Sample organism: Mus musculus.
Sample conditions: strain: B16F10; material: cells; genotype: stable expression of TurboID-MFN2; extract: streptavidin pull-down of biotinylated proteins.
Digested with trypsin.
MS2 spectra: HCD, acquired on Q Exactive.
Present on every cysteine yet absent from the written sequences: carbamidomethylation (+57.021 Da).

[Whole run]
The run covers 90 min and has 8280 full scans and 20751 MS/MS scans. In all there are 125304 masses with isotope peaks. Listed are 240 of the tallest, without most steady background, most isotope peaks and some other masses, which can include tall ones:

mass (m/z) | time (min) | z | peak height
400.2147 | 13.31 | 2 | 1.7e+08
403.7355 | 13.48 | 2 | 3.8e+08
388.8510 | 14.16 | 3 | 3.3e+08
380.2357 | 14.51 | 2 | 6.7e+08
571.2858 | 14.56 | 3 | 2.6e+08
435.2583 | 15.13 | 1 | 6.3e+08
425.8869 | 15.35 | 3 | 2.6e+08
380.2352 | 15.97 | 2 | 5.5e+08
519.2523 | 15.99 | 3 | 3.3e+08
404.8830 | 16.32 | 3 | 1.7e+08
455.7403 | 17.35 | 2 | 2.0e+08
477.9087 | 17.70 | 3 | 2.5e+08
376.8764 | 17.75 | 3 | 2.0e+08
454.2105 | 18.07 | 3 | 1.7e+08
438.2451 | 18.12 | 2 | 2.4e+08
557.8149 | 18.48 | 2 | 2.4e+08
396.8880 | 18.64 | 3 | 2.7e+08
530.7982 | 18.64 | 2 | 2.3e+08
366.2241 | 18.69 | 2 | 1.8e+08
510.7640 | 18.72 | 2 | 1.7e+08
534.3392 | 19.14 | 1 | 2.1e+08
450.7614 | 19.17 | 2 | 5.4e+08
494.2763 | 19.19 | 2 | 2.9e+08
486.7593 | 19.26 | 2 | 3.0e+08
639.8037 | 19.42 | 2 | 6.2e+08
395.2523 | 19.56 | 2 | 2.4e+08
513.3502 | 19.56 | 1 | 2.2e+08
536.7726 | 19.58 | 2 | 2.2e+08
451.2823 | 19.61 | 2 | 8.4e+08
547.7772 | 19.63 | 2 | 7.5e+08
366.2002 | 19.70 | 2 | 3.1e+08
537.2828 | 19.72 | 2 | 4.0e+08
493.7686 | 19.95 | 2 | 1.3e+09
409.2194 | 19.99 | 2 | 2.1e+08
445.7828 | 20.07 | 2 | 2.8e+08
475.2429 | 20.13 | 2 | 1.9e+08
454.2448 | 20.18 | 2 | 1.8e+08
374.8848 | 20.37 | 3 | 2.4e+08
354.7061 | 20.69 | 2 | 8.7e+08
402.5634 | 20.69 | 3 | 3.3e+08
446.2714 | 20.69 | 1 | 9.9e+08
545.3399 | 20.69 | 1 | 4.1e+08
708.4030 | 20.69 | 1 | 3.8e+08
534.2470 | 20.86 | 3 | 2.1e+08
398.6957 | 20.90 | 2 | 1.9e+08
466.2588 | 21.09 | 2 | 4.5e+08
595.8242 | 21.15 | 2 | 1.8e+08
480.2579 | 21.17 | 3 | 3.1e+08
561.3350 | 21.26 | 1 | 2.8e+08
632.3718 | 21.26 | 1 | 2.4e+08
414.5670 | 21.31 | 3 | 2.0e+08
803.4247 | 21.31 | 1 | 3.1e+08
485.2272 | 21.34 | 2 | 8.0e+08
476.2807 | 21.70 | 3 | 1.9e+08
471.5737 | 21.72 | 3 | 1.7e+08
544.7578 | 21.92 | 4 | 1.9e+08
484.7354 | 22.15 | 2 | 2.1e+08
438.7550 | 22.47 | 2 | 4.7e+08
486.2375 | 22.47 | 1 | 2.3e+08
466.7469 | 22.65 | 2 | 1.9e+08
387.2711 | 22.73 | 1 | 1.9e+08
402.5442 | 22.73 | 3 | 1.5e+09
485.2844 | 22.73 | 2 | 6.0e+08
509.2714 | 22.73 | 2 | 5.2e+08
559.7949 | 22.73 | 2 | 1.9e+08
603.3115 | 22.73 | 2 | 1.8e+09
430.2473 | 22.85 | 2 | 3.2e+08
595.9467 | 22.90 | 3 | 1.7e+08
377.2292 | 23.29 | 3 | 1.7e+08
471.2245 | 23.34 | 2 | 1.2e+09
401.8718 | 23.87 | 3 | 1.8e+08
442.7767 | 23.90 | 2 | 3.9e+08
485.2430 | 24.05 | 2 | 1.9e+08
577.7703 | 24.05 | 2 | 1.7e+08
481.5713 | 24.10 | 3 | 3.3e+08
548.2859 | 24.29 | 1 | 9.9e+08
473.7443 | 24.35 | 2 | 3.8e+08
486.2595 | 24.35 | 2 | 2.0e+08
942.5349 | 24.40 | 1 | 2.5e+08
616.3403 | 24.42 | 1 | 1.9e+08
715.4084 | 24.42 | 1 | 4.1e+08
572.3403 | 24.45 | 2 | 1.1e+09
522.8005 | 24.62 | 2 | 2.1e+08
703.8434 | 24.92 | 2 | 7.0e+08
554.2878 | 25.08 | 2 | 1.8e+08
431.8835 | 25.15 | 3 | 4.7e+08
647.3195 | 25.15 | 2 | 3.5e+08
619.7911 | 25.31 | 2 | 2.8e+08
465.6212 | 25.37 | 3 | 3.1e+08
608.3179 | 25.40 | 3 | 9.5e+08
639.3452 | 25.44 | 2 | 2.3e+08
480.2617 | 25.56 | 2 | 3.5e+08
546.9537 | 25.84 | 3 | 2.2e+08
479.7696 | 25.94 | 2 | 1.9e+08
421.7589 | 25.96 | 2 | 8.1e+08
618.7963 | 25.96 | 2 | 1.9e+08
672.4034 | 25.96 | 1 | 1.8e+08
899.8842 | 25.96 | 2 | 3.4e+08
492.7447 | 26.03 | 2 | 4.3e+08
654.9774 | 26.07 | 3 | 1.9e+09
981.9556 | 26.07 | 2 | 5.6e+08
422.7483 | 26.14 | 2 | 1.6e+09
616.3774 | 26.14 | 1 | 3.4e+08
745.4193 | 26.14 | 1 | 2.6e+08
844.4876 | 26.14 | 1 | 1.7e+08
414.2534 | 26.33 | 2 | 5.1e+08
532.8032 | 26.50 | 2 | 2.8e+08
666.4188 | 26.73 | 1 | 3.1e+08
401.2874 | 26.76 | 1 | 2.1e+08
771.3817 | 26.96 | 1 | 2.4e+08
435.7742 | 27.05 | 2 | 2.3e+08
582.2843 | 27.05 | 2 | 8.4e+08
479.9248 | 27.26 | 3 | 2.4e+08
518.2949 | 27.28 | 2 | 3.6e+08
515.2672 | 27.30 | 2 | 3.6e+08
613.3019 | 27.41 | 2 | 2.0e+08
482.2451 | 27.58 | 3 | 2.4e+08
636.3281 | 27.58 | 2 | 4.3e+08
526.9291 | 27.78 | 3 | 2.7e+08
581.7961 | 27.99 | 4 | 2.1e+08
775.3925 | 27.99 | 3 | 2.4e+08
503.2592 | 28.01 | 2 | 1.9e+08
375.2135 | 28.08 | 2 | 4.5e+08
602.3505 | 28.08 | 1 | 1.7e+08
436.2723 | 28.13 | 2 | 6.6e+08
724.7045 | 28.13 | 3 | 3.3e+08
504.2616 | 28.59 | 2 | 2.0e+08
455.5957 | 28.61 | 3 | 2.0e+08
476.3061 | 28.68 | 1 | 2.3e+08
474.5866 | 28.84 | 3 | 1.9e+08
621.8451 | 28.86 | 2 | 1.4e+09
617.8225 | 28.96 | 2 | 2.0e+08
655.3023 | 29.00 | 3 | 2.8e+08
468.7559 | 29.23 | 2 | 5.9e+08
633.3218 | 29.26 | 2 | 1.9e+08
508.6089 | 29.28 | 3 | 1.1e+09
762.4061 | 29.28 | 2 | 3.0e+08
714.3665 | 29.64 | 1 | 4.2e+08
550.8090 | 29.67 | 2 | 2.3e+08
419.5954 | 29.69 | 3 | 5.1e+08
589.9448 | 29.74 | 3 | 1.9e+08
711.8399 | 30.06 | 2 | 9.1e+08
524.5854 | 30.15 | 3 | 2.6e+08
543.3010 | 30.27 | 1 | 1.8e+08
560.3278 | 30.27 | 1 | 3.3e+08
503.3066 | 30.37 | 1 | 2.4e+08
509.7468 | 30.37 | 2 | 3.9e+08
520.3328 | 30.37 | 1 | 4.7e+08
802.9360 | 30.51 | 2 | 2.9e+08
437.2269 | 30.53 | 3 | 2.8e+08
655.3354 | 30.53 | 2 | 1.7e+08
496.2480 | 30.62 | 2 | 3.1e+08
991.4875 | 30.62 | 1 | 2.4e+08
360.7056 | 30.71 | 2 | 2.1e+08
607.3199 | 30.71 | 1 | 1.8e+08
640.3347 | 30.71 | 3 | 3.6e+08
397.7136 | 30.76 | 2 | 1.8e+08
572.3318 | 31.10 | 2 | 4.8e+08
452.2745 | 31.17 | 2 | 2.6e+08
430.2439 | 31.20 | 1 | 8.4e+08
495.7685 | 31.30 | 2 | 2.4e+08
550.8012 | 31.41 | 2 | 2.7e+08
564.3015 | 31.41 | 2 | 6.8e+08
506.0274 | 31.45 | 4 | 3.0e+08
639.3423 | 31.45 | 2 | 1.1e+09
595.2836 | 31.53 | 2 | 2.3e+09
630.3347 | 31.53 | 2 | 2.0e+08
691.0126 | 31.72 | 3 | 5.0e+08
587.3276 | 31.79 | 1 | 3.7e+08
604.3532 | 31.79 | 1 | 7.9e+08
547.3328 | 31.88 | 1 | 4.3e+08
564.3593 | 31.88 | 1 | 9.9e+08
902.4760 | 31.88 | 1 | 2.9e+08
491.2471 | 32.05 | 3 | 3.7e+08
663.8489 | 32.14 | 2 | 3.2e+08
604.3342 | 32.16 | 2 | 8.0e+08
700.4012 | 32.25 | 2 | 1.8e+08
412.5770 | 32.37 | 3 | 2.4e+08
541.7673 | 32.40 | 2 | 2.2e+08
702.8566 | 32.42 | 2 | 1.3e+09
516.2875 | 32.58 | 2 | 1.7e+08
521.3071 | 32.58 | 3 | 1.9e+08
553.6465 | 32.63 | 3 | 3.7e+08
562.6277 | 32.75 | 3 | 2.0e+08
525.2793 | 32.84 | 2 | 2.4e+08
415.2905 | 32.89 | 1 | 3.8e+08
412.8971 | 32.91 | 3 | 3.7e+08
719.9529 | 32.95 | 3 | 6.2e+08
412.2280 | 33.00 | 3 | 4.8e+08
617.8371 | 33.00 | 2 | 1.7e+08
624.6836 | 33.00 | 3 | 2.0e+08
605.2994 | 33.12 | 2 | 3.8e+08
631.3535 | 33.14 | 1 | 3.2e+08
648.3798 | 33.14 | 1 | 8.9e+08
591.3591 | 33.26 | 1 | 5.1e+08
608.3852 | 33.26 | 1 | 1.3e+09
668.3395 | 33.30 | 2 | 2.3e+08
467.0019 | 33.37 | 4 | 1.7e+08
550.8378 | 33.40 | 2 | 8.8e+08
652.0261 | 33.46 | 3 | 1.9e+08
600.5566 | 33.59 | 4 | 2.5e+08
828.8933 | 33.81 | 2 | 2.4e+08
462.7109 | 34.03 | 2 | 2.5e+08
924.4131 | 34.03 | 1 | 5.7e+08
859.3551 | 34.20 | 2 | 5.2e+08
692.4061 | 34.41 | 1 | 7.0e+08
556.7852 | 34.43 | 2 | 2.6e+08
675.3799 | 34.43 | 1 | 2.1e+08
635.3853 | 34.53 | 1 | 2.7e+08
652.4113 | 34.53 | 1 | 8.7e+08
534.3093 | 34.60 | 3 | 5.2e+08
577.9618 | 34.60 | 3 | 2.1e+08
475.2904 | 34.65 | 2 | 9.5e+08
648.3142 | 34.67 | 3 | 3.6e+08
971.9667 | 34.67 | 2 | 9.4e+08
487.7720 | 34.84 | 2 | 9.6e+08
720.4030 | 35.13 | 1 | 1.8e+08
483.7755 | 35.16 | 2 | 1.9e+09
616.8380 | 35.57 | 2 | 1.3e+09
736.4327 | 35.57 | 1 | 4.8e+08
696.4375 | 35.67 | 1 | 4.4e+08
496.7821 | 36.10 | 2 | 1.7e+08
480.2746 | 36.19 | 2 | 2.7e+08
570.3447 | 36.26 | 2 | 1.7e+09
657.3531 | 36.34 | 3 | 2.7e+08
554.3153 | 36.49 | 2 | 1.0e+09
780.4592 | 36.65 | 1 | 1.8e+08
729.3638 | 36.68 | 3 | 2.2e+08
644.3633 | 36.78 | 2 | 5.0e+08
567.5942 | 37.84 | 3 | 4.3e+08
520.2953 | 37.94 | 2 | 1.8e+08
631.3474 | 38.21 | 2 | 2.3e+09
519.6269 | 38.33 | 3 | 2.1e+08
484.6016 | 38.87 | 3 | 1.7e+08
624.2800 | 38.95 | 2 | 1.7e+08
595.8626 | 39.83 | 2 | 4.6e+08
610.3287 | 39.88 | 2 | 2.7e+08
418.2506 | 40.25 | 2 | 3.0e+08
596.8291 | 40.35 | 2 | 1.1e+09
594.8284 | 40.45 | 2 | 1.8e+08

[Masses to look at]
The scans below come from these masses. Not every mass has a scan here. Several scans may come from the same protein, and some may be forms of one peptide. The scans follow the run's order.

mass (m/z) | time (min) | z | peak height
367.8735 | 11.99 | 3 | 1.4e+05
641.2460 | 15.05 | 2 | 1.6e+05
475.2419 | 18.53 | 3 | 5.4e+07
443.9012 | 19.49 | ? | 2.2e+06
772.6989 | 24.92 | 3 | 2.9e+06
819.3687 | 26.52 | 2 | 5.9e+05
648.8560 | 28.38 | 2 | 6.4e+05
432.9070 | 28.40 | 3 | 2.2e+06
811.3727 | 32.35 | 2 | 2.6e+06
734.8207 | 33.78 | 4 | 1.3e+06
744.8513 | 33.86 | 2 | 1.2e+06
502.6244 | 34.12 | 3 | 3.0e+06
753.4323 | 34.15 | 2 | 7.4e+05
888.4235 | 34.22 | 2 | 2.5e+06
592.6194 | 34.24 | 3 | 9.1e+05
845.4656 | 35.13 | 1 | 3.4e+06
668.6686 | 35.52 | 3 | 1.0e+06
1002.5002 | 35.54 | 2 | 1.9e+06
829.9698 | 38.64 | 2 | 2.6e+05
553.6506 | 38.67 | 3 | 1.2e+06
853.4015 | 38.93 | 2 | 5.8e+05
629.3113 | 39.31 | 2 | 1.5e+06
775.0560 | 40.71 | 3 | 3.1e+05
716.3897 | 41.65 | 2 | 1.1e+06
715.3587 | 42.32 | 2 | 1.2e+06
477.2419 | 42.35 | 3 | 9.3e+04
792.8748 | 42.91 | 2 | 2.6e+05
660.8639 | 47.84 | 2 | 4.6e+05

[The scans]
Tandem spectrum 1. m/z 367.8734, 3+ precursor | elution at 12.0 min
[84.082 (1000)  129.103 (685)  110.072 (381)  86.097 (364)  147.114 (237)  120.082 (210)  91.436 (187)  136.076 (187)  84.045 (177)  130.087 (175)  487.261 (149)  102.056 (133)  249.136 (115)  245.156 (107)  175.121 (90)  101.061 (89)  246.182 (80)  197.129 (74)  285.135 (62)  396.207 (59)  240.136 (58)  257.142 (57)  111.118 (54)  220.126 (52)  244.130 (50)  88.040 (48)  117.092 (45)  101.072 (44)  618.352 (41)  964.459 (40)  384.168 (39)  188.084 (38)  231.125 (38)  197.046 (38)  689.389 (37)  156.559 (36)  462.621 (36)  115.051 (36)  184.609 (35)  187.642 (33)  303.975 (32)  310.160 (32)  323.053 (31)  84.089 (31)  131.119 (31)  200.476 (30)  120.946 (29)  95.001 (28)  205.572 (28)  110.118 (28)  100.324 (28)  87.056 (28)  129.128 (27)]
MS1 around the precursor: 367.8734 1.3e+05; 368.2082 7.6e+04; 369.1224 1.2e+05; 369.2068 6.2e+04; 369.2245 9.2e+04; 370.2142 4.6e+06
Labelled peaks:
m/z 84.045: Imm-E-H2O
m/z 84.082: Imm-K-NH3
m/z 88.040: Imm-D
m/z 102.056: Imm-E
m/z 110.072: Imm-H
m/z 120.082: Imm-F
m/z 129.103: y1-H2O
m/z 130.087: y1-NH3
m/z 147.114: y1
m/z 187.642: y3++
m/z 245.156: y4++
m/z 246.182: y2
m/z 249.136: b2-NH3
m/z 396.207: b3-NH3
m/z 487.261: y8++
m/z 618.352: y5
m/z 689.389: y6
Potential peptides: {"KHFAEDKVK": "99%"}
Protein: Ankyrin repeat domain-containing protein 11 (Ankrd11, E9Q4F7)

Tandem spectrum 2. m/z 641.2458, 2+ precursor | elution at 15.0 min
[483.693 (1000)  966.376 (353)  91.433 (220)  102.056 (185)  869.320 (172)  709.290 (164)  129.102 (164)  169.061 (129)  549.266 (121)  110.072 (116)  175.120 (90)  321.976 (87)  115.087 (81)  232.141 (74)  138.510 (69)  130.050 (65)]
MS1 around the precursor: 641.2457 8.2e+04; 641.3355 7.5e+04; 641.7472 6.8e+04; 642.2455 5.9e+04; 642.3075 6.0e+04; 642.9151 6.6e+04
Labelled peaks:
m/z 102.056: a1
m/z 169.061: b2-H2O
m/z 175.120: y1
m/z 232.141: y2
m/z 483.693: y8++
m/z 549.266: y5
m/z 709.290: y6
m/z 869.320: y7
m/z 966.376: y8
Potential peptides: {"EGEPCCSETGR": "99%"}
Protein: Chromodomain-helicase-DNA-binding protein 6 (Chd6, A3KFM7)

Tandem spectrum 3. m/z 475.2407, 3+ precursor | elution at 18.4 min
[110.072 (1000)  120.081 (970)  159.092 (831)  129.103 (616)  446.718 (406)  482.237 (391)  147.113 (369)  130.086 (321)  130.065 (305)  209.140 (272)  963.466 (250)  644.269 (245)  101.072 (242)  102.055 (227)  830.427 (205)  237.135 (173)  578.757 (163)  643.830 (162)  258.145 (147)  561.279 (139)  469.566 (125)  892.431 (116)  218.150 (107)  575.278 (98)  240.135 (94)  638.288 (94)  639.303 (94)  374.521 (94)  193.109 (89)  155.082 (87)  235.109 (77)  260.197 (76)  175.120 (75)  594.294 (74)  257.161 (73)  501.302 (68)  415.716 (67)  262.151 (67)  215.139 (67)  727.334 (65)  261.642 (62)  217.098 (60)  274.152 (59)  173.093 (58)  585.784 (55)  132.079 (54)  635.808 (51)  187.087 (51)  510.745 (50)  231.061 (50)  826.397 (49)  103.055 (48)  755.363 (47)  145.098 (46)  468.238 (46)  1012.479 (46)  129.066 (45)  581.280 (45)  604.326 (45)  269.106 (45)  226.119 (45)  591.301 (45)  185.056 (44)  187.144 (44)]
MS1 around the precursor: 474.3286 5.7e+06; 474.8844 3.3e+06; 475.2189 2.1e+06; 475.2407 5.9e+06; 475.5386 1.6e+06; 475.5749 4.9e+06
Labelled peaks:
m/z 101.072: Imm-Q
m/z 102.055: Imm-E
m/z 110.072: Imm-H
m/z 129.103: y1-H2O
m/z 130.086: y1-NH3
m/z 147.113: y1
m/z 159.092: Imm-W
m/z 209.140: a2
m/z 237.135: b2
m/z 257.161: y2-H2O
m/z 258.145: y2-NH3
m/z 261.642: b4++
m/z 446.718: b8++
m/z 469.566: prec-NH3+++
m/z 482.237: b9++
m/z 575.278: b10++
m/z 585.784: y10-NH3++
m/z 594.294: y10++
m/z 639.303: b11++
m/z 643.830: y11++
m/z 892.431: b8
m/z 963.466: b9
Potential peptides: {"HVERPASDAWQK": "99%"}
Protein: Chromodomain-helicase-DNA-binding protein 6 (Chd6, A3KFM7)

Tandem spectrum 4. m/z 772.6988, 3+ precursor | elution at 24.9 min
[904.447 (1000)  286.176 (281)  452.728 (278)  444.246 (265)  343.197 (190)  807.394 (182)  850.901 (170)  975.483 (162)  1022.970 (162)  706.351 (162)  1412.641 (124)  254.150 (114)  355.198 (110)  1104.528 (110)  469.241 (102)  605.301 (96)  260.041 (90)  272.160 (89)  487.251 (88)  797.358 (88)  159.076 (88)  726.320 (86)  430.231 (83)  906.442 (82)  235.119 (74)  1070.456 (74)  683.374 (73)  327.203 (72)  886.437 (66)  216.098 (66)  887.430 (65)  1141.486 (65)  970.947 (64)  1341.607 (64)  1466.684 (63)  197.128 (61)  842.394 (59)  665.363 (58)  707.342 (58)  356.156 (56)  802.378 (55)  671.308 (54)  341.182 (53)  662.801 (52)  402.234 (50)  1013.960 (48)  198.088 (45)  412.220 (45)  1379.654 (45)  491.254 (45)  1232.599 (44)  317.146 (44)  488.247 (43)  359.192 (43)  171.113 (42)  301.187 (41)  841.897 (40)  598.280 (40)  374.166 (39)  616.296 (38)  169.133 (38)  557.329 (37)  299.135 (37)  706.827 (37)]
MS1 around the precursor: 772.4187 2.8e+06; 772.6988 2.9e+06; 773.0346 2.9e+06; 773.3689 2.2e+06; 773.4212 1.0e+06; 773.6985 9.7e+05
Labelled peaks:
m/z 159.076: b2
m/z 171.113: int(GL)
m/z 198.088: int(SQ-H2O)
m/z 216.098: int(SQ)
m/z 235.119: int(PH)
m/z 254.150: b3-H2O
m/z 272.160: b3
m/z 299.135: int(TTN-H2O)
m/z 317.146: int(TTN)
m/z 341.182: b4-H2O
m/z 359.192: b4
m/z 452.728: y8++
m/z 469.241: b5-H2O
m/z 487.251: b5
m/z 488.247: y9++
m/z 491.254: y4
m/z 598.280: b6-H2O
m/z 605.301: y5
m/z 616.296: b6
m/z 662.801: b12-NH3++
m/z 671.308: b12++
m/z 706.351: y6
m/z 706.827: b13++
m/z 726.320: int(PHSFQE)
m/z 797.358: b15-NH3++
m/z 802.378: y14++
m/z 807.394: y7
m/z 841.897: y15-H2O++
m/z 842.394: y15-NH3++
m/z 850.901: y15++
m/z 886.437: y8-H2O
m/z 887.430: y8-NH3
m/z 904.447: y8
m/z 970.947: y17-NH3++
m/z 975.483: y9
m/z 1013.960: y18-H2O++
m/z 1022.970: y18++
m/z 1104.528: y10
m/z 1232.599: y11
m/z 1341.607: b12
m/z 1379.654: y12
m/z 1412.641: b13
m/z 1466.684: y13
Potential peptides: {"TGLSQEPHSFQEAPTTNTQSR": "99%"}
Protein: Chromodomain-helicase-DNA-binding protein 6 (Chd6, A3KFM7)

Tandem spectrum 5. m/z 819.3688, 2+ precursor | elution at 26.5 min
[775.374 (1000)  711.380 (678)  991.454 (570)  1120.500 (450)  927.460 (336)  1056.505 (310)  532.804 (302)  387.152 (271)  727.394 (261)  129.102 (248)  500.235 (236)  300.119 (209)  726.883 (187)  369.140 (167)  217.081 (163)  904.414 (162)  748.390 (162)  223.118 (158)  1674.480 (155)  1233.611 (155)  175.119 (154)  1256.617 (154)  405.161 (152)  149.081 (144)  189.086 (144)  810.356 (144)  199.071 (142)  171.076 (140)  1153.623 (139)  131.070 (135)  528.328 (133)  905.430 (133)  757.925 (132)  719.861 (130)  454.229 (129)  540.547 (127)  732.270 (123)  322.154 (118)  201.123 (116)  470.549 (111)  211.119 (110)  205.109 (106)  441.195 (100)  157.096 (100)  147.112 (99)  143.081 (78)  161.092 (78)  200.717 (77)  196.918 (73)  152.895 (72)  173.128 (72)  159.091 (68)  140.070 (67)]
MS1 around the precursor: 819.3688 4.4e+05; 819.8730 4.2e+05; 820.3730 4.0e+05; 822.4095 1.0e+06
Labelled peaks:
m/z 161.092: a2
m/z 171.076: b2-H2O
m/z 175.119: y1
m/z 189.086: b2
m/z 300.119: b3-H2O
m/z 322.154: y2
m/z 387.152: b4-H2O
m/z 405.161: b4
m/z 454.229: int(PENL)
m/z 500.235: b5-H2O
m/z 711.380: y6-CH4SO
m/z 775.374: y6
m/z 810.356: prec-H2O++
m/z 904.414: y7
m/z 991.454: y8
m/z 1120.500: y9
m/z 1256.617: y11-CH4SO
Potential peptides: {"TSESLESEPENLM(+15.99)R": "99%"}
Protein: Chromodomain-helicase-DNA-binding protein 6 (Chd6, A3KFM7)

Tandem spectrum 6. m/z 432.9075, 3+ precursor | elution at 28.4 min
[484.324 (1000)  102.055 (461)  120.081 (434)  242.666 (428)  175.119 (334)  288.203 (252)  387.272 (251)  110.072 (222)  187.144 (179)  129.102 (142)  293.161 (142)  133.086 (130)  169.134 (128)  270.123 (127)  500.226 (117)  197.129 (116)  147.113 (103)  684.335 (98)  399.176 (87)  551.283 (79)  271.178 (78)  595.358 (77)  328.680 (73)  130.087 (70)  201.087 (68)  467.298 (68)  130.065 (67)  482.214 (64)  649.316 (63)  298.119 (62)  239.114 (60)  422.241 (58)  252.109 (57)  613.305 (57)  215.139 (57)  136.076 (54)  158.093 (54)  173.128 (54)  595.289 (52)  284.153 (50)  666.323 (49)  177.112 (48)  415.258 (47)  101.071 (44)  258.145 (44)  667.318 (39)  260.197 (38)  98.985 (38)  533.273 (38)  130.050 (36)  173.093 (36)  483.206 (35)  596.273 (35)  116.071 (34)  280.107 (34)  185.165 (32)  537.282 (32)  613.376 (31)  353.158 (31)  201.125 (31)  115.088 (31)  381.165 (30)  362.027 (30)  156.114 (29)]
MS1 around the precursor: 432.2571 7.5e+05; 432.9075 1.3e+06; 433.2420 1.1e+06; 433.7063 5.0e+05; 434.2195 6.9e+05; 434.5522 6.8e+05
Labelled peaks:
m/z 102.055: Imm-E
m/z 110.072: Imm-H
m/z 120.081: Imm-F
m/z 158.093: y1-NH3
m/z 169.134: int(PV-CO)
m/z 173.093: int(AE-CO)
m/z 175.119: y1
m/z 187.144: int(TL-CO)
m/z 197.129: int(PV)
m/z 201.087: int(AE)
m/z 215.139: int(TL)
m/z 239.114: int(HT)
m/z 242.666: y4++
m/z 252.109: int(NH)
m/z 271.178: y2-NH3
m/z 288.203: y2
m/z 353.158: int(NHT)
m/z 381.165: b3-H2O
m/z 387.272: y3
m/z 399.176: b3
m/z 467.298: y4-NH3
m/z 482.214: b4-H2O
m/z 484.324: y4
m/z 500.226: b4
m/z 595.358: y5-H2O
m/z 613.305: b5
m/z 667.318: b6-NH3
Potential peptides: {"FNHTLAEPVLR": "99%"}
Protein: Chromodomain-helicase-DNA-binding protein 6 (Chd6, A3KFM7)

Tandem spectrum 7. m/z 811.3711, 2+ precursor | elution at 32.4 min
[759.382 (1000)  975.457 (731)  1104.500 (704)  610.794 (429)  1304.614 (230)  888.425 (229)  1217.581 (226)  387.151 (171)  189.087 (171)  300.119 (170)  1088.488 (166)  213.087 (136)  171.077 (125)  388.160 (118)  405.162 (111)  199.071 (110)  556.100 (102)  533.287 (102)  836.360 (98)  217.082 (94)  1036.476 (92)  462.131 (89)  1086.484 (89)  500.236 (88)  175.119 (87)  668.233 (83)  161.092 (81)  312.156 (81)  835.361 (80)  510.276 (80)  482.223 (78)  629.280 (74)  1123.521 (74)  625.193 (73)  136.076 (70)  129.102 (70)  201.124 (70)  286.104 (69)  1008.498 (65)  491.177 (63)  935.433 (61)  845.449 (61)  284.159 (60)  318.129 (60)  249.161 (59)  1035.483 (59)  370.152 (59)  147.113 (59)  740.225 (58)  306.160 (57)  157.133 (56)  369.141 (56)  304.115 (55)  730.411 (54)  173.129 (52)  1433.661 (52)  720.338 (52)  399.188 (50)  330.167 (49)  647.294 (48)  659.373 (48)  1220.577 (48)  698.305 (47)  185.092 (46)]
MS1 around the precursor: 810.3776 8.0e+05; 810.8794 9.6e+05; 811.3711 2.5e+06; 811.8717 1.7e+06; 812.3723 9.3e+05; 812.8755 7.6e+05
Compared with scan 5, the neutral mass is about 16.00 Da lighter. Shared peaks include scan 5's b2, b4 and y1. Moved by the same mass: scan 5's y2 to 306.160, y6 to 759.382, y7 to 888.425, y8 to 975.457, y9 to 1104.500.
Labelled peaks:
m/z 161.092: a2
m/z 171.077: b2-H2O
m/z 173.129: int(SL-CO)
m/z 175.119: y1
m/z 189.087: b2
m/z 199.071: int(SE-H2O)
m/z 201.124: int(SL)
m/z 217.082: int(SE)
m/z 286.104: int(SES-H2O)
m/z 300.119: b3-H2O
m/z 304.115: int(SES)
m/z 306.160: y2
m/z 312.156: int(ESL-H2O)
m/z 318.129: b3
m/z 330.167: int(ESL)
m/z 387.151: b4-H2O
m/z 405.162: b4
m/z 500.236: b5-H2O
m/z 533.287: y4
m/z 629.280: b6-H2O
m/z 647.294: b6
m/z 759.382: y6
m/z 888.425: y7
m/z 975.457: y8
m/z 1086.484: y9-H2O
m/z 1104.500: y9
m/z 1217.581: y10
m/z 1304.614: y11
m/z 1433.661: y12
Potential peptides: {"TSESLESEPENLMR": "99%"}
Protein: Chromodomain-helicase-DNA-binding protein 6 (Chd6, A3KFM7)

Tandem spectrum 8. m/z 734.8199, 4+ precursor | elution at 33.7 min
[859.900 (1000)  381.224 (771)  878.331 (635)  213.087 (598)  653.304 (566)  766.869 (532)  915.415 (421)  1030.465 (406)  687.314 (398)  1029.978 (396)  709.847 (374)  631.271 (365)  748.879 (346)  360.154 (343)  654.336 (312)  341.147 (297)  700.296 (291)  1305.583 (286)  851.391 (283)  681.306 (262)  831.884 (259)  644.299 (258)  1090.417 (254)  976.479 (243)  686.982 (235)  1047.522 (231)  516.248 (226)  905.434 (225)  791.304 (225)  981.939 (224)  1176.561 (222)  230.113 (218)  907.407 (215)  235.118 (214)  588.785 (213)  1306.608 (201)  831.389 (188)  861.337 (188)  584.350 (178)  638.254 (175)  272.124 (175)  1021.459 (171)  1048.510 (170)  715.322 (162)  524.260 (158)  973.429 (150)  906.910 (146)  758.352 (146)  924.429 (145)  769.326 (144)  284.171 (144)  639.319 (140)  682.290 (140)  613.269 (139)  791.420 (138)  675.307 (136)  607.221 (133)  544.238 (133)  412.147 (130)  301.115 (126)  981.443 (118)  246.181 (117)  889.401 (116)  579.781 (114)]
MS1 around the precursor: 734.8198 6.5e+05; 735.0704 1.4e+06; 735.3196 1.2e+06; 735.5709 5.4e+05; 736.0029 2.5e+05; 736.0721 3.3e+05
Labelled peaks:
m/z 213.087: int(PD)
m/z 235.118: int(PH)
m/z 272.124: b3
m/z 284.171: y2
m/z 301.115: int(DQG)
m/z 341.147: int(PDQ)
m/z 360.154: int(PFD)
m/z 381.224: y3
m/z 516.248: b5
m/z 524.260: y9++
m/z 544.238: int(PSPFD)
m/z 579.781: y10-H2O++
m/z 588.785: y10++
m/z 607.221: int(PFDCS)
m/z 613.269: b6-H2O
m/z 631.271: b6
m/z 644.299: y11-H2O++
m/z 653.304: y11++
m/z 654.336: y5
m/z 686.982: y18+++
m/z 687.314: y18+++ isotope
m/z 709.847: y12++
m/z 758.352: y13-NH3++
m/z 766.869: y13++
m/z 769.326: y20+++
m/z 791.304: b7
m/z 831.389: y14++
m/z 831.884: y14++ isotope
m/z 851.391: y15-NH3++
m/z 859.900: y15++
m/z 878.331: b8
m/z 905.434: y7
m/z 915.415: y16-NH3++
m/z 976.479: y8
m/z 981.443: y17++
m/z 981.939: y17++ isotope
m/z 1021.459: y18-NH3++
m/z 1029.978: y18++
m/z 1047.522: y9
m/z 1090.417: b10
m/z 1176.561: y10
m/z 1305.583: y11
Potential peptides: {"SPSPFDCSPDQGENIEEAANHCLPHK": "98%"}
Protein: Chromodomain-helicase-DNA-binding protein 6 (Chd6, A3KFM7)

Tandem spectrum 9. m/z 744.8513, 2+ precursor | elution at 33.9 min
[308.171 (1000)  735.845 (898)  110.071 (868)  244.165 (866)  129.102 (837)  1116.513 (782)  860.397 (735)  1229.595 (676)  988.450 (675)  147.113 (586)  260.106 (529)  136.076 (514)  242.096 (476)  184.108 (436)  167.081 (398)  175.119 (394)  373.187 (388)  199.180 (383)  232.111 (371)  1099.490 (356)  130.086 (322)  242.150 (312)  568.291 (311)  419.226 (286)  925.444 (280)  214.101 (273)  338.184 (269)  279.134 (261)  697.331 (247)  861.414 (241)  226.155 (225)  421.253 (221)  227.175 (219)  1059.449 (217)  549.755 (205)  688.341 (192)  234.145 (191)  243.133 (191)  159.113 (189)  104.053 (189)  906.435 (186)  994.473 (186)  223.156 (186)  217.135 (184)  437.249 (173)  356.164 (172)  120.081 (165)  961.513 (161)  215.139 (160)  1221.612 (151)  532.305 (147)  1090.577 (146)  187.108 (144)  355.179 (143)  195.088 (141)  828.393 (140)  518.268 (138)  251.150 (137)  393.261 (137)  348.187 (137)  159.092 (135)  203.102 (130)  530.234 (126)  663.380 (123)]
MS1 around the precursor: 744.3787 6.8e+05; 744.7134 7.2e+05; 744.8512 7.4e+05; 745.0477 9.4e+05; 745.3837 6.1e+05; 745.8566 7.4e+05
Labelled peaks:
m/z 104.053: Imm-M
m/z 136.076: Imm-Y
m/z 175.119: y1
m/z 232.111: a2
m/z 242.096: b2-H2O
m/z 242.150: int(IQ)
m/z 260.106: b2
m/z 338.184: y2
m/z 355.179: b3-H2O
m/z 356.164: b3-NH3
m/z 373.187: b3
m/z 437.249: y3
m/z 549.755: y8-H2O++
m/z 568.291: y4
m/z 697.331: y5
m/z 735.845: prec-H2O++
m/z 860.397: y6
m/z 988.450: y7
m/z 1099.490: y8-NH3
m/z 1116.513: y8
m/z 1229.595: y9
Potential peptides: {"QMIQQYEMVYR": "99%"}
Protein: Chromodomain-helicase-DNA-binding protein 6 (Chd6, A3KFM7)

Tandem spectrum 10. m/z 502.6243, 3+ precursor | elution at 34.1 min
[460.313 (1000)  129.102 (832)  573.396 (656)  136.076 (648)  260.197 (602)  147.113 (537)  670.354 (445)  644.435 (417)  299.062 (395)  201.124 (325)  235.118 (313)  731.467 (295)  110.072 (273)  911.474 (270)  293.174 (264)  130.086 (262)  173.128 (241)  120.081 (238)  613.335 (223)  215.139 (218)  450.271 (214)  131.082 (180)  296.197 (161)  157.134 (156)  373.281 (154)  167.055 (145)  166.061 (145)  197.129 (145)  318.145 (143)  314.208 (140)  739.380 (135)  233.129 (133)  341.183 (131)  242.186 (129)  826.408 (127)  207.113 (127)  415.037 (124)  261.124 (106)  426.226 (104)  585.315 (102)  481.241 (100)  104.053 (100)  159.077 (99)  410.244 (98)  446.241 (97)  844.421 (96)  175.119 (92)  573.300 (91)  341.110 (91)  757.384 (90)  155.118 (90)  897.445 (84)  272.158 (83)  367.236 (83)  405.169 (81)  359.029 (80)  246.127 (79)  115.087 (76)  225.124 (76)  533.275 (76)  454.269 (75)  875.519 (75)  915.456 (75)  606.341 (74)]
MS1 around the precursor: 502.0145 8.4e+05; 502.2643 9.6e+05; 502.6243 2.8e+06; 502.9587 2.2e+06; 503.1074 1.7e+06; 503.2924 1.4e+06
Labelled peaks:
m/z 129.102: y1-H2O
m/z 130.086: y1-NH3
m/z 131.082: int(SA-CO)
m/z 136.076: Imm-Y
m/z 147.113: y1
m/z 159.077: int(SA)
m/z 173.128: int(IS-CO)
m/z 201.124: int(IS)
m/z 215.139: a2
m/z 225.124: b2-H2O
m/z 233.129: int(PY-CO)
m/z 242.186: y2-H2O
m/z 260.197: y2
m/z 261.124: int(PY)
m/z 272.158: int(SAI)
m/z 314.208: y6-NH3++
m/z 318.145: int(PYG)
m/z 373.281: y3
m/z 446.241: int(KPYG)
m/z 450.271: b4-H2O
m/z 460.313: y4
m/z 573.396: y5
m/z 613.335: b5-H2O
m/z 644.435: y6
m/z 670.354: b6-H2O
m/z 731.467: y7
m/z 757.384: b7-H2O
m/z 844.421: b8-H2O
m/z 875.519: y9
m/z 915.456: b9-H2O
Potential peptides: {"ELKPYGSSAISILK": "99%"}
Protein: Ankyrin repeat domain-containing protein 11 (Ankrd11, E9Q4F7)

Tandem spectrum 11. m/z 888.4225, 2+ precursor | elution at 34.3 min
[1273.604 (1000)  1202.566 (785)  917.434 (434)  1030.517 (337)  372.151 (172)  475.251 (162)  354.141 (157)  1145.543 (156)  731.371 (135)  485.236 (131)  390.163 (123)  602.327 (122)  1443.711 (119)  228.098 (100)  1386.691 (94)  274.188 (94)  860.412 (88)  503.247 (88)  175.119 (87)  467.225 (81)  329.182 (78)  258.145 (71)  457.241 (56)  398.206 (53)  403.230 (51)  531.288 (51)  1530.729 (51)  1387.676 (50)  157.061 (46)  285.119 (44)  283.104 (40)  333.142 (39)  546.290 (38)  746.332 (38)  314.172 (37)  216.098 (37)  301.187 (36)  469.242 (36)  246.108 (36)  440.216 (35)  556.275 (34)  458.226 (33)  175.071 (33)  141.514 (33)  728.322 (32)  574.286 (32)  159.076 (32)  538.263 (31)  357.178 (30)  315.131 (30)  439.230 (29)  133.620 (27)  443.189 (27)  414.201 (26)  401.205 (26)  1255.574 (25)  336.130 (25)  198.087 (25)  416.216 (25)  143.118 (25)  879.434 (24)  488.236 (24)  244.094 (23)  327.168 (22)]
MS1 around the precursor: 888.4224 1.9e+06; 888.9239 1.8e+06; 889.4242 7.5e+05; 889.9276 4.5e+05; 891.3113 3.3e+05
Labelled peaks:
m/z 157.061: b2-H2O
m/z 159.076: int(SA)
m/z 175.071: b2
m/z 175.119: y1
m/z 198.087: int(ASG-H2O)
m/z 216.098: int(ASG)
m/z 228.098: b3-H2O
m/z 244.094: int(AGD)
m/z 246.108: b3
m/z 258.145: int(SGI)
m/z 274.188: y2
m/z 315.131: b4-H2O
m/z 329.182: int(ASGI)
m/z 333.142: b4
m/z 357.178: int(QEV)
m/z 372.151: b5-H2O
m/z 390.163: b5
m/z 403.230: y3
m/z 475.251: a6
m/z 485.236: b6-H2O
m/z 503.247: b6
m/z 531.288: y4
m/z 546.290: a7
m/z 556.275: b7-H2O
m/z 574.286: b7
m/z 602.327: y5
m/z 728.322: b9-H2O
m/z 731.371: y6
m/z 746.332: b9
m/z 860.412: y7
m/z 917.434: y8
m/z 1030.517: y9
m/z 1145.543: y10
m/z 1202.566: y11
m/z 1273.604: y12
m/z 1386.691: y13
m/z 1443.711: y14
m/z 1530.729: y15
Potential peptides: {"SSASGIAGDLGEEAQEVR": "99%"}
Protein: Chromodomain-helicase-DNA-binding protein 6 (Chd6, A3KFM7)

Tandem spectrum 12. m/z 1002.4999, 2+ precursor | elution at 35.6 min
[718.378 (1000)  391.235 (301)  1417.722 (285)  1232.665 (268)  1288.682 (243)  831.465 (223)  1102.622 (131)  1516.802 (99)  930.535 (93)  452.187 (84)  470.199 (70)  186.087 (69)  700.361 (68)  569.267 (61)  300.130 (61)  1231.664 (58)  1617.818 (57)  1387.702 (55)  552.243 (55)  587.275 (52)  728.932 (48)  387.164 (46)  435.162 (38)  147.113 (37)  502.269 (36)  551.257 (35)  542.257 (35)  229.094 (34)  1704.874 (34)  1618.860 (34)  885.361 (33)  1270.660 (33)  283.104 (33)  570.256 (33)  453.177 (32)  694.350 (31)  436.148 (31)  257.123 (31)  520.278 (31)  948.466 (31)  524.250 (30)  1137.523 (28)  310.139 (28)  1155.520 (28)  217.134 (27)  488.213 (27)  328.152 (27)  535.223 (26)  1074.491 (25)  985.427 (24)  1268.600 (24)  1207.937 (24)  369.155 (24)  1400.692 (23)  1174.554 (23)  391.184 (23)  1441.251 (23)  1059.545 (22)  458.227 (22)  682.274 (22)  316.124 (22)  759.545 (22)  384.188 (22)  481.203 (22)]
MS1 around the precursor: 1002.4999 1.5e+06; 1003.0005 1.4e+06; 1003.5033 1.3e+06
Labelled peaks:
m/z 147.113: y1
m/z 186.087: b2
m/z 229.094: int(NN)
m/z 283.104: b3-NH3
m/z 300.130: b3
m/z 310.139: int(PTE-H2O)
m/z 316.124: int(NNS)
m/z 328.152: int(PTE)
m/z 369.155: b4-H2O
m/z 387.164: b4
m/z 391.235: y3
m/z 470.199: b5-H2O
m/z 488.213: b5
m/z 502.269: y4-H2O
m/z 520.278: y4
m/z 569.267: b6-H2O
m/z 570.256: b6-NH3
m/z 587.275: b6
m/z 700.361: y6-H2O
m/z 718.378: y6
m/z 831.465: y7
m/z 885.361: b9-NH3
m/z 930.535: y8
m/z 985.427: b10-H2O
m/z 1074.491: b11
m/z 1102.622: y10
m/z 1155.520: b12-H2O
m/z 1231.664: y11
m/z 1268.600: b13-H2O
m/z 1270.660: y12-H2O
m/z 1288.682: y12
m/z 1400.692: y13-NH3
m/z 1417.722: y13
m/z 1516.802: y14
m/z 1617.818: y15
m/z 1704.874: y16
Potential peptides: {"ANNSTVEGETAVIPTEPFK": "99%"}
Protein: Chromodomain-helicase-DNA-binding protein 6 (Chd6, A3KFM7)

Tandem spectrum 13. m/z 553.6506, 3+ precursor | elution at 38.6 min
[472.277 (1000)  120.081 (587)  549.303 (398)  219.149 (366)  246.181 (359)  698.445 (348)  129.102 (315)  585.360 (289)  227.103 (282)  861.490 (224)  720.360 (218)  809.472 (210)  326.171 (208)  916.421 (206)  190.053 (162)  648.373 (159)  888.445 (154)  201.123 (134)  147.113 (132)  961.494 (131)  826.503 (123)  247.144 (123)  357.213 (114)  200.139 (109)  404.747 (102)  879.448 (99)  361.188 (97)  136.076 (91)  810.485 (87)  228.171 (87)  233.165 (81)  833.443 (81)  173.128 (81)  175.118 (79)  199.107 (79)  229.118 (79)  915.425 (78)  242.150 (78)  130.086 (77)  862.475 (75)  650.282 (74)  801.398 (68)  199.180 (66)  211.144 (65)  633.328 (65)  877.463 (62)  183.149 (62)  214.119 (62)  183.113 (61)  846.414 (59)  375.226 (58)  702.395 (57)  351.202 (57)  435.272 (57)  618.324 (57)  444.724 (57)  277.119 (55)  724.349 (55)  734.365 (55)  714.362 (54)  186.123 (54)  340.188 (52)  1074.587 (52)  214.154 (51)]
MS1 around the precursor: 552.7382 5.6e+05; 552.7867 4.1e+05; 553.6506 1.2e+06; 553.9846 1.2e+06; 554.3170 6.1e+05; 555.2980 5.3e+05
Labelled peaks:
m/z 120.081: Imm-F
m/z 129.102: y1-H2O
m/z 130.086: y1-NH3
m/z 147.113: y1
m/z 173.128: int(SL-CO)
m/z 183.113: int(SL-H2O)
m/z 199.107: int(PE-CO)
m/z 201.123: int(SL)
m/z 211.144: b2-NH3
m/z 214.154: int(LQ-CO)
m/z 227.103: int(PE)
m/z 228.171: b2
m/z 229.118: int(EV)
m/z 242.150: int(LQ)
m/z 246.181: y2
m/z 277.119: int(EF)
m/z 326.171: int(PEV)
m/z 340.188: b3-NH3
m/z 357.213: b3
m/z 375.226: y3
m/z 404.747: y7-H2O++
m/z 472.277: y4
m/z 585.360: y5
m/z 633.328: b5
m/z 698.445: y6
m/z 720.360: b6
m/z 809.472: y7-NH3
m/z 826.503: y7
m/z 833.443: b7
m/z 961.494: b8
m/z 1074.587: b9
Potential peptides: {"VKEFESLQILPEVK": "99%"}
Protein: Chromodomain-helicase-DNA-binding protein 6 (Chd6, A3KFM7)

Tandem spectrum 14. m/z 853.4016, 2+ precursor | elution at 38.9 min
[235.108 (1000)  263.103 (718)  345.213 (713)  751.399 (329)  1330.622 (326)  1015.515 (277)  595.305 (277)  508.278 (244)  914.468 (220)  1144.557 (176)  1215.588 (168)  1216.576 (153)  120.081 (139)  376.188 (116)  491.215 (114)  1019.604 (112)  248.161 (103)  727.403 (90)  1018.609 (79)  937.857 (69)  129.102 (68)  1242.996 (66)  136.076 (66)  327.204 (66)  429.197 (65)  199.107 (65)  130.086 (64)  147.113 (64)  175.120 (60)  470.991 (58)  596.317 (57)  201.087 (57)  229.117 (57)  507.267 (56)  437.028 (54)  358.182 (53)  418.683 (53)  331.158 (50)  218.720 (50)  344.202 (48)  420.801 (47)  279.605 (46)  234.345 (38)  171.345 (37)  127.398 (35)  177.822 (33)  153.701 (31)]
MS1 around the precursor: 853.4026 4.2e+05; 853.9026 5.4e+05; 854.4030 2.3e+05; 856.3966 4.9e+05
Labelled peaks:
m/z 120.081: Imm-F
m/z 129.102: y1-H2O
m/z 130.086: y1-NH3
m/z 136.076: Imm-Y
m/z 147.113: y1
m/z 199.107: int(PT)
m/z 201.087: int(AE)
m/z 229.117: int(LD)
m/z 235.108: a2
m/z 248.161: y2
m/z 263.103: b2
m/z 327.204: y3-H2O
m/z 345.213: y3
m/z 358.182: b3-H2O
m/z 376.188: b3
m/z 429.197: int(LDAE)
m/z 491.215: b4
m/z 508.278: y4
m/z 595.305: y5
m/z 751.399: y7
m/z 914.468: y8
m/z 1015.515: y9
m/z 1144.557: y10
m/z 1215.588: y11
m/z 1330.622: y12
Potential peptides: {"DFLDAETYGVSYPTK": "99%"}
Protein: Ankyrin repeat domain-containing protein 11 (Ankrd11, E9Q4F7)

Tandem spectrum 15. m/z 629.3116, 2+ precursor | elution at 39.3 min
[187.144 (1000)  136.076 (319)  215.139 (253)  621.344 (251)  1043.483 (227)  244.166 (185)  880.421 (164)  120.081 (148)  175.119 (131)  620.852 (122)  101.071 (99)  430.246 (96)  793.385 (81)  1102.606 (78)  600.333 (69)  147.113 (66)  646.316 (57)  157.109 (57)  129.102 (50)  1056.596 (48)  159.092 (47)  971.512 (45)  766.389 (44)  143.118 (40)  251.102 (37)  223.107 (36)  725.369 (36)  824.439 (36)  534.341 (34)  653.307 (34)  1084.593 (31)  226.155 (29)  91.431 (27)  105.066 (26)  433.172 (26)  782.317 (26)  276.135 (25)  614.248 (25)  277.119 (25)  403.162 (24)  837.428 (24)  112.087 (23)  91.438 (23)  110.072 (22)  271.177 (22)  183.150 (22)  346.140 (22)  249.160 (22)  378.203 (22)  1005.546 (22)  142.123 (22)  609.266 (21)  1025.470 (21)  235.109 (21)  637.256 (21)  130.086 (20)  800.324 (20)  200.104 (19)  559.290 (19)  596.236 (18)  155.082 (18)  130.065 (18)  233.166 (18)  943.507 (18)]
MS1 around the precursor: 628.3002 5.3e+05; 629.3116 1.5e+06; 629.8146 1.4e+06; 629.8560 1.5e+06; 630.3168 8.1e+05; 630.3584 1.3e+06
Labelled peaks:
m/z 120.081: Imm-F
m/z 129.102: y1-H2O
m/z 130.086: y1-NH3
m/z 136.076: Imm-Y
m/z 147.113: y1
m/z 159.092: Imm-W
m/z 187.144: a2
m/z 215.139: b2
m/z 223.107: int(YS-CO)
m/z 226.155: y2-H2O
m/z 235.109: int(SF)
m/z 244.166: y2
m/z 251.102: int(YS)
m/z 378.203: b3
m/z 403.162: int(SEW)
m/z 430.246: y3
m/z 559.290: y4
m/z 646.316: y5
m/z 793.385: y6
m/z 880.421: y7
m/z 1025.470: y8-H2O
m/z 1043.483: y8
Potential peptides: {"TLYSFSEWPK": "99%"}
Protein: Chromodomain-helicase-DNA-binding protein 6 (Chd6, A3KFM7)
Further peaks fit a co-eluting peptide: RPGWVEVFIR/2 at m/z 629.86, with y1 175.119, y4 534.341, b6 725.369, b7 824.439, b8 971.512, y8 1005.546, b9 1084.593, y9 1102.606

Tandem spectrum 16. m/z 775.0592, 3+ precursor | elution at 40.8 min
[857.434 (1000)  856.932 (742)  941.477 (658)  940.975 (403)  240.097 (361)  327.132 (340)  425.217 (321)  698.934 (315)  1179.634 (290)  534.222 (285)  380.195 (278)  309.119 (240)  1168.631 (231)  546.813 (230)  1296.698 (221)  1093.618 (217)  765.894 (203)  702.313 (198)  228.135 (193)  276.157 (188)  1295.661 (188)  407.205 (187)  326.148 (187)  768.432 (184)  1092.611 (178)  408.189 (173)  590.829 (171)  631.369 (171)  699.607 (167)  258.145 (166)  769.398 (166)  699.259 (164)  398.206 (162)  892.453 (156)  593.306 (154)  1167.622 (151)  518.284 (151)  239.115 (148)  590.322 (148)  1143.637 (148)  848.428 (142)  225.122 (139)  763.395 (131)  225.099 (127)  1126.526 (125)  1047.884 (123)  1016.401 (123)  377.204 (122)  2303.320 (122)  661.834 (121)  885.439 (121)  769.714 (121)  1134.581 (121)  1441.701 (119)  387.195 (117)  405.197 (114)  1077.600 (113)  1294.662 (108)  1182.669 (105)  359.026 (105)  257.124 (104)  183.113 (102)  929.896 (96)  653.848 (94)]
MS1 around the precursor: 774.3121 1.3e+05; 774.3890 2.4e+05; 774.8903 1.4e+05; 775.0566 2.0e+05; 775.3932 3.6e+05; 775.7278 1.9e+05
Labelled peaks:
m/z 228.135: int(VQ)
m/z 239.115: b2-H2O
m/z 240.097: b2-NH3
m/z 257.124: b2
m/z 258.145: y2-H2O
m/z 276.157: y2
m/z 326.148: b3-H2O
m/z 327.132: b3-NH3
m/z 387.195: y3-H2O
m/z 405.197: y3
m/z 425.217: b4-H2O
m/z 518.284: y4
m/z 534.222: int(PSSFD)
m/z 546.813: y9++
m/z 590.322: y10++
m/z 590.829: y10++ isotope
m/z 593.306: b6-H2O
m/z 631.369: y5
m/z 768.432: y6
m/z 848.428: y15-NH3++
m/z 856.932: y15++
m/z 857.434: y15++ isotope
m/z 892.453: y16++
m/z 940.975: y17++
m/z 941.477: y17++ isotope
m/z 1092.611: y9
m/z 1093.618: y9 isotope
m/z 1126.526: b11-H2O
m/z 1179.634: y10
m/z 1294.662: y11
Potential peptides: {"QQSVPAPSSFDSPVQHLLEEK": "99%"}
Protein: Ankyrin repeat domain-containing protein 11 (Ankrd11, E9Q4F7)

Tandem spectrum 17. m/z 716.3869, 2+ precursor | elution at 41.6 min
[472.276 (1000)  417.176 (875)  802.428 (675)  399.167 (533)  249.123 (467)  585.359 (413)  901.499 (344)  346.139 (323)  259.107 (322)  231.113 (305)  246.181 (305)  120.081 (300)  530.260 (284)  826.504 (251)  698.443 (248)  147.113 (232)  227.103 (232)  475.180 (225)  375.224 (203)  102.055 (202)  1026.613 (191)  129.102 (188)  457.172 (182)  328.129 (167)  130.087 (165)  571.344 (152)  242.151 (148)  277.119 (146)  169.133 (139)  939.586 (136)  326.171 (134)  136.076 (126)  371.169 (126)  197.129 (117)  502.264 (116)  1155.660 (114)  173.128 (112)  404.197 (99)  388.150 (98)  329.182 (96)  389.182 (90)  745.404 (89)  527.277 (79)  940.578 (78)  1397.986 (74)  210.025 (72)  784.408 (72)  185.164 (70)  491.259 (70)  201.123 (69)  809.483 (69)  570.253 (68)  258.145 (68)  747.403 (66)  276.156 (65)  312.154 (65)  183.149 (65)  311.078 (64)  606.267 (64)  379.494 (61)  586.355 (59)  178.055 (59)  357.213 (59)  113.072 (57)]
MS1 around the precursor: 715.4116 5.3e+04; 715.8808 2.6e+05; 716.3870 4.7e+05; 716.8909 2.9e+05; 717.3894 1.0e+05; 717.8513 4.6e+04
Relative to scan 13, this peptide measures about 227.17 Da lighter. Recurring here: that scan's y1, y2, y3, y4, y5, y6 and y7.
Labelled peaks:
m/z 102.055: a1
m/z 120.081: Imm-F
m/z 129.102: y1-H2O
m/z 130.087: y1-NH3
m/z 147.113: y1
m/z 173.128: int(SL-CO)
m/z 201.123: int(SL)
m/z 227.103: int(PE)
m/z 242.151: int(LQ)
m/z 246.181: y2
m/z 249.123: a2
m/z 259.107: b2-H2O
m/z 277.119: b2
m/z 326.171: int(PEV)
m/z 329.182: int(SLQ)
m/z 357.213: y3-H2O
m/z 375.224: y3
m/z 388.150: b3-H2O
m/z 472.276: y4
m/z 475.180: b4-H2O
m/z 585.359: y5
m/z 698.443: y6
m/z 809.483: y7-NH3
m/z 826.504: y7
m/z 939.586: y8
m/z 1026.613: y9
m/z 1155.660: y10
Potential peptides: {"EFESLQILPEVK": "99%"}
Protein: Chromodomain-helicase-DNA-binding protein 6 (Chd6, A3KFM7)

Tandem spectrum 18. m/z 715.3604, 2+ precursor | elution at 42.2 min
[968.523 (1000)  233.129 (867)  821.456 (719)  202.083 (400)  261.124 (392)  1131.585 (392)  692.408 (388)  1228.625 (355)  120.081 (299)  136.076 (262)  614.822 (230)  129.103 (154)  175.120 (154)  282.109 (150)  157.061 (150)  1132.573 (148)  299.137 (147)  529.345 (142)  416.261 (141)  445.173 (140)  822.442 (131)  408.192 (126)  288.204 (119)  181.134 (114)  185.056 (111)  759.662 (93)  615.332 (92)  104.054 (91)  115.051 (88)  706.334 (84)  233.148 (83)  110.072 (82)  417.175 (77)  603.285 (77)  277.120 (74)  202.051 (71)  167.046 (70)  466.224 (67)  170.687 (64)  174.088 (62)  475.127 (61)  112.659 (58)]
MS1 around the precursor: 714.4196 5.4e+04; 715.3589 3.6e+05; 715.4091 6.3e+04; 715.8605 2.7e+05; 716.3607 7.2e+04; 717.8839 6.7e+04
Labelled peaks:
m/z 120.081: Imm-F
m/z 136.076: Imm-Y
m/z 174.088: a2
m/z 175.120: y1
m/z 185.056: b2-NH3
m/z 202.083: b2
m/z 233.129: int(PY-CO)
m/z 261.124: int(PY)
m/z 277.120: int(FE)
m/z 282.109: b3-NH3
m/z 288.204: y2
m/z 299.137: b3
m/z 408.192: int(PYF)
m/z 416.261: y3
m/z 445.173: b4-NH3
m/z 529.345: y4
m/z 614.822: y9++
m/z 692.408: y5
m/z 821.456: y6
m/z 968.523: y7
m/z 1131.585: y8
m/z 1228.625: y9
Potential peptides: {"SNPYFEYLQIR": "99%"}
Protein: Ankyrin repeat domain-containing protein 11 (Ankrd11, E9Q4F7)

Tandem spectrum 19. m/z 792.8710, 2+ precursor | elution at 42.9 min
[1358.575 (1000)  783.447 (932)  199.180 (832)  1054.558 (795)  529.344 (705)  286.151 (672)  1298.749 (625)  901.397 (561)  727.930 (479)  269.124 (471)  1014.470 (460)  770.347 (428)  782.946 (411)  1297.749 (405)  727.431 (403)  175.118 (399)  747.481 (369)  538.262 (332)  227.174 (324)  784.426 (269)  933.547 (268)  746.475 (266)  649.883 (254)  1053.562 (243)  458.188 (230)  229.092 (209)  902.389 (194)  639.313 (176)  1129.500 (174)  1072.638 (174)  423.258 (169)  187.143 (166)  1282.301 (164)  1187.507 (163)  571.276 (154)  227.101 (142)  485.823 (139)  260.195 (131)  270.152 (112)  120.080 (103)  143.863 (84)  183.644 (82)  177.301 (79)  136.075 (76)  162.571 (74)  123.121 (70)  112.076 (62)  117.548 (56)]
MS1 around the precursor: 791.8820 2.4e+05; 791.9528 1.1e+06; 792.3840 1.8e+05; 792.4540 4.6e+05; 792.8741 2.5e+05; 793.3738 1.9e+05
Labelled peaks:
m/z 120.080: Imm-F
m/z 175.118: y1
m/z 199.180: a2
m/z 227.174: b2
m/z 286.151: y2-H2O
m/z 538.262: y4
m/z 571.276: b6
m/z 639.313: y5
m/z 770.347: y6
m/z 901.397: y7
m/z 1014.470: y8
m/z 1129.500: y9
m/z 1358.575: y12
Potential peptides: {"LLGDGDLMMTSFER": "99%"}
Protein: Ankyrin repeat domain-containing protein 11 (Ankrd11, E9Q4F7)

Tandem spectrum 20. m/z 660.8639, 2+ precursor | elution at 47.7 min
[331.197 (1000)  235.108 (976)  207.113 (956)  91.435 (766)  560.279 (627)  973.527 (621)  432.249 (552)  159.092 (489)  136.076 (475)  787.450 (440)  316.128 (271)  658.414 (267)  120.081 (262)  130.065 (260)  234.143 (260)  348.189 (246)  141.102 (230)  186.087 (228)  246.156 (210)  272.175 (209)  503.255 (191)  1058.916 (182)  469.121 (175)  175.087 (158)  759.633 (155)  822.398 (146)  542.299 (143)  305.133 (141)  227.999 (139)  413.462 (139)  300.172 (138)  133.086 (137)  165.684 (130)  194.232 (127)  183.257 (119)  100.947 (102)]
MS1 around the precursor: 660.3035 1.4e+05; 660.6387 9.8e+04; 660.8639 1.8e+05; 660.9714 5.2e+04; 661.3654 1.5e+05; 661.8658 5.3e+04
Labelled peaks:
m/z 120.081: Imm-F
m/z 159.092: Imm-W
m/z 207.113: a2
m/z 234.143: y2
m/z 235.108: b2
m/z 272.175: int(IW-CO)
m/z 300.172: int(IW)
m/z 316.128: int(WE)
m/z 331.197: y3
m/z 348.189: b3
m/z 432.249: y4
m/z 542.299: int(IWEL)
m/z 658.414: y6
m/z 787.450: y7
m/z 973.527: y8
Potential peptides: {"SFIWELITPSK": "99%"}
Protein: Chromodomain-helicase-DNA-binding protein 6 (Chd6, A3KFM7)

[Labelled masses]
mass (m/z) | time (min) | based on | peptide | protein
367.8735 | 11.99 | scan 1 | KHFAEDKVK | Ankrd11
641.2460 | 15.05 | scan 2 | EGEPCCSETGR | Chd6
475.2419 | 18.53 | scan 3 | HVERPASDAWQK | Chd6
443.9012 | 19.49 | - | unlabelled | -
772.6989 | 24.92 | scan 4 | TGLSQEPHSFQEAPTTNTQSR | Chd6
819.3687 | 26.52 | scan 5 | TSESLESEPENLM(+15.99)R | Chd6
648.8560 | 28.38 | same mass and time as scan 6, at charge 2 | FNHTLAEPVLR | Chd6
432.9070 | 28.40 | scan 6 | FNHTLAEPVLR | Chd6
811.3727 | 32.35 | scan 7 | TSESLESEPENLMR | Chd6
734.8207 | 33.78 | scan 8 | SPSPFDCSPDQGENIEEAANHCLPHK | Chd6
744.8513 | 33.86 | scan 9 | QMIQQYEMVYR | Chd6
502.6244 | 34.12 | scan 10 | ELKPYGSSAISILK | Ankrd11
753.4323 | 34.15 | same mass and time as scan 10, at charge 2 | ELKPYGSSAISILK | Ankrd11
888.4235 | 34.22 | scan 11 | SSASGIAGDLGEEAQEVR | Chd6
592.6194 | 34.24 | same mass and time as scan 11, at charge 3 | SSASGIAGDLGEEAQEVR | Chd6
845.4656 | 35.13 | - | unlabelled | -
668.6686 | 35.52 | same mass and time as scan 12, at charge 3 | ANNSTVEGETAVIPTEPFK | Chd6
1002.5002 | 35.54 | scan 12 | ANNSTVEGETAVIPTEPFK | Chd6
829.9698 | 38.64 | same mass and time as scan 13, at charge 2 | VKEFESLQILPEVK | Chd6
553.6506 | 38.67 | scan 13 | VKEFESLQILPEVK | Chd6
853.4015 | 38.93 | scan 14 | DFLDAETYGVSYPTK | Ankrd11
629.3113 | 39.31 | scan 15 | TLYSFSEWPK | Chd6
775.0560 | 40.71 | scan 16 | QQSVPAPSSFDSPVQHLLEEK | Ankrd11
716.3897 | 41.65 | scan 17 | EFESLQILPEVK | Chd6
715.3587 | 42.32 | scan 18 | SNPYFEYLQIR | Ankrd11
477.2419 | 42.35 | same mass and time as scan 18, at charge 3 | SNPYFEYLQIR | Ankrd11
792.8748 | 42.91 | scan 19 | LLGDGDLMMTSFER | Ankrd11
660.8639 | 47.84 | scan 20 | SFIWELITPSK | Chd6

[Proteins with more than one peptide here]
- Scans 1, 10, 14, 16, 18 and 19: 6 peptides of Ankyrin repeat domain-containing protein 11 (Ankrd11, E9Q4F7). These scans cover residues 1239-1247, 1393-1407, 1442-1455, 1562-1575, 1797-1817 and 2415-2425 of its 2643 residues.
- Scans 2, 3, 4, 5, 6, 7, 8, 9, 11, 12, 13, 15, 17 and 20: 13 peptides of Chromodomain-helicase-DNA-binding protein 6 (Chd6, A3KFM7). These scans cover residues 34-59, 422-447, 546-556, 1152-1162, 1650-1663, 1715-1735, 1790-1800, 1971-1989, 2054-2071, 2083-2092 and 2424-2434 of its 2711 residues.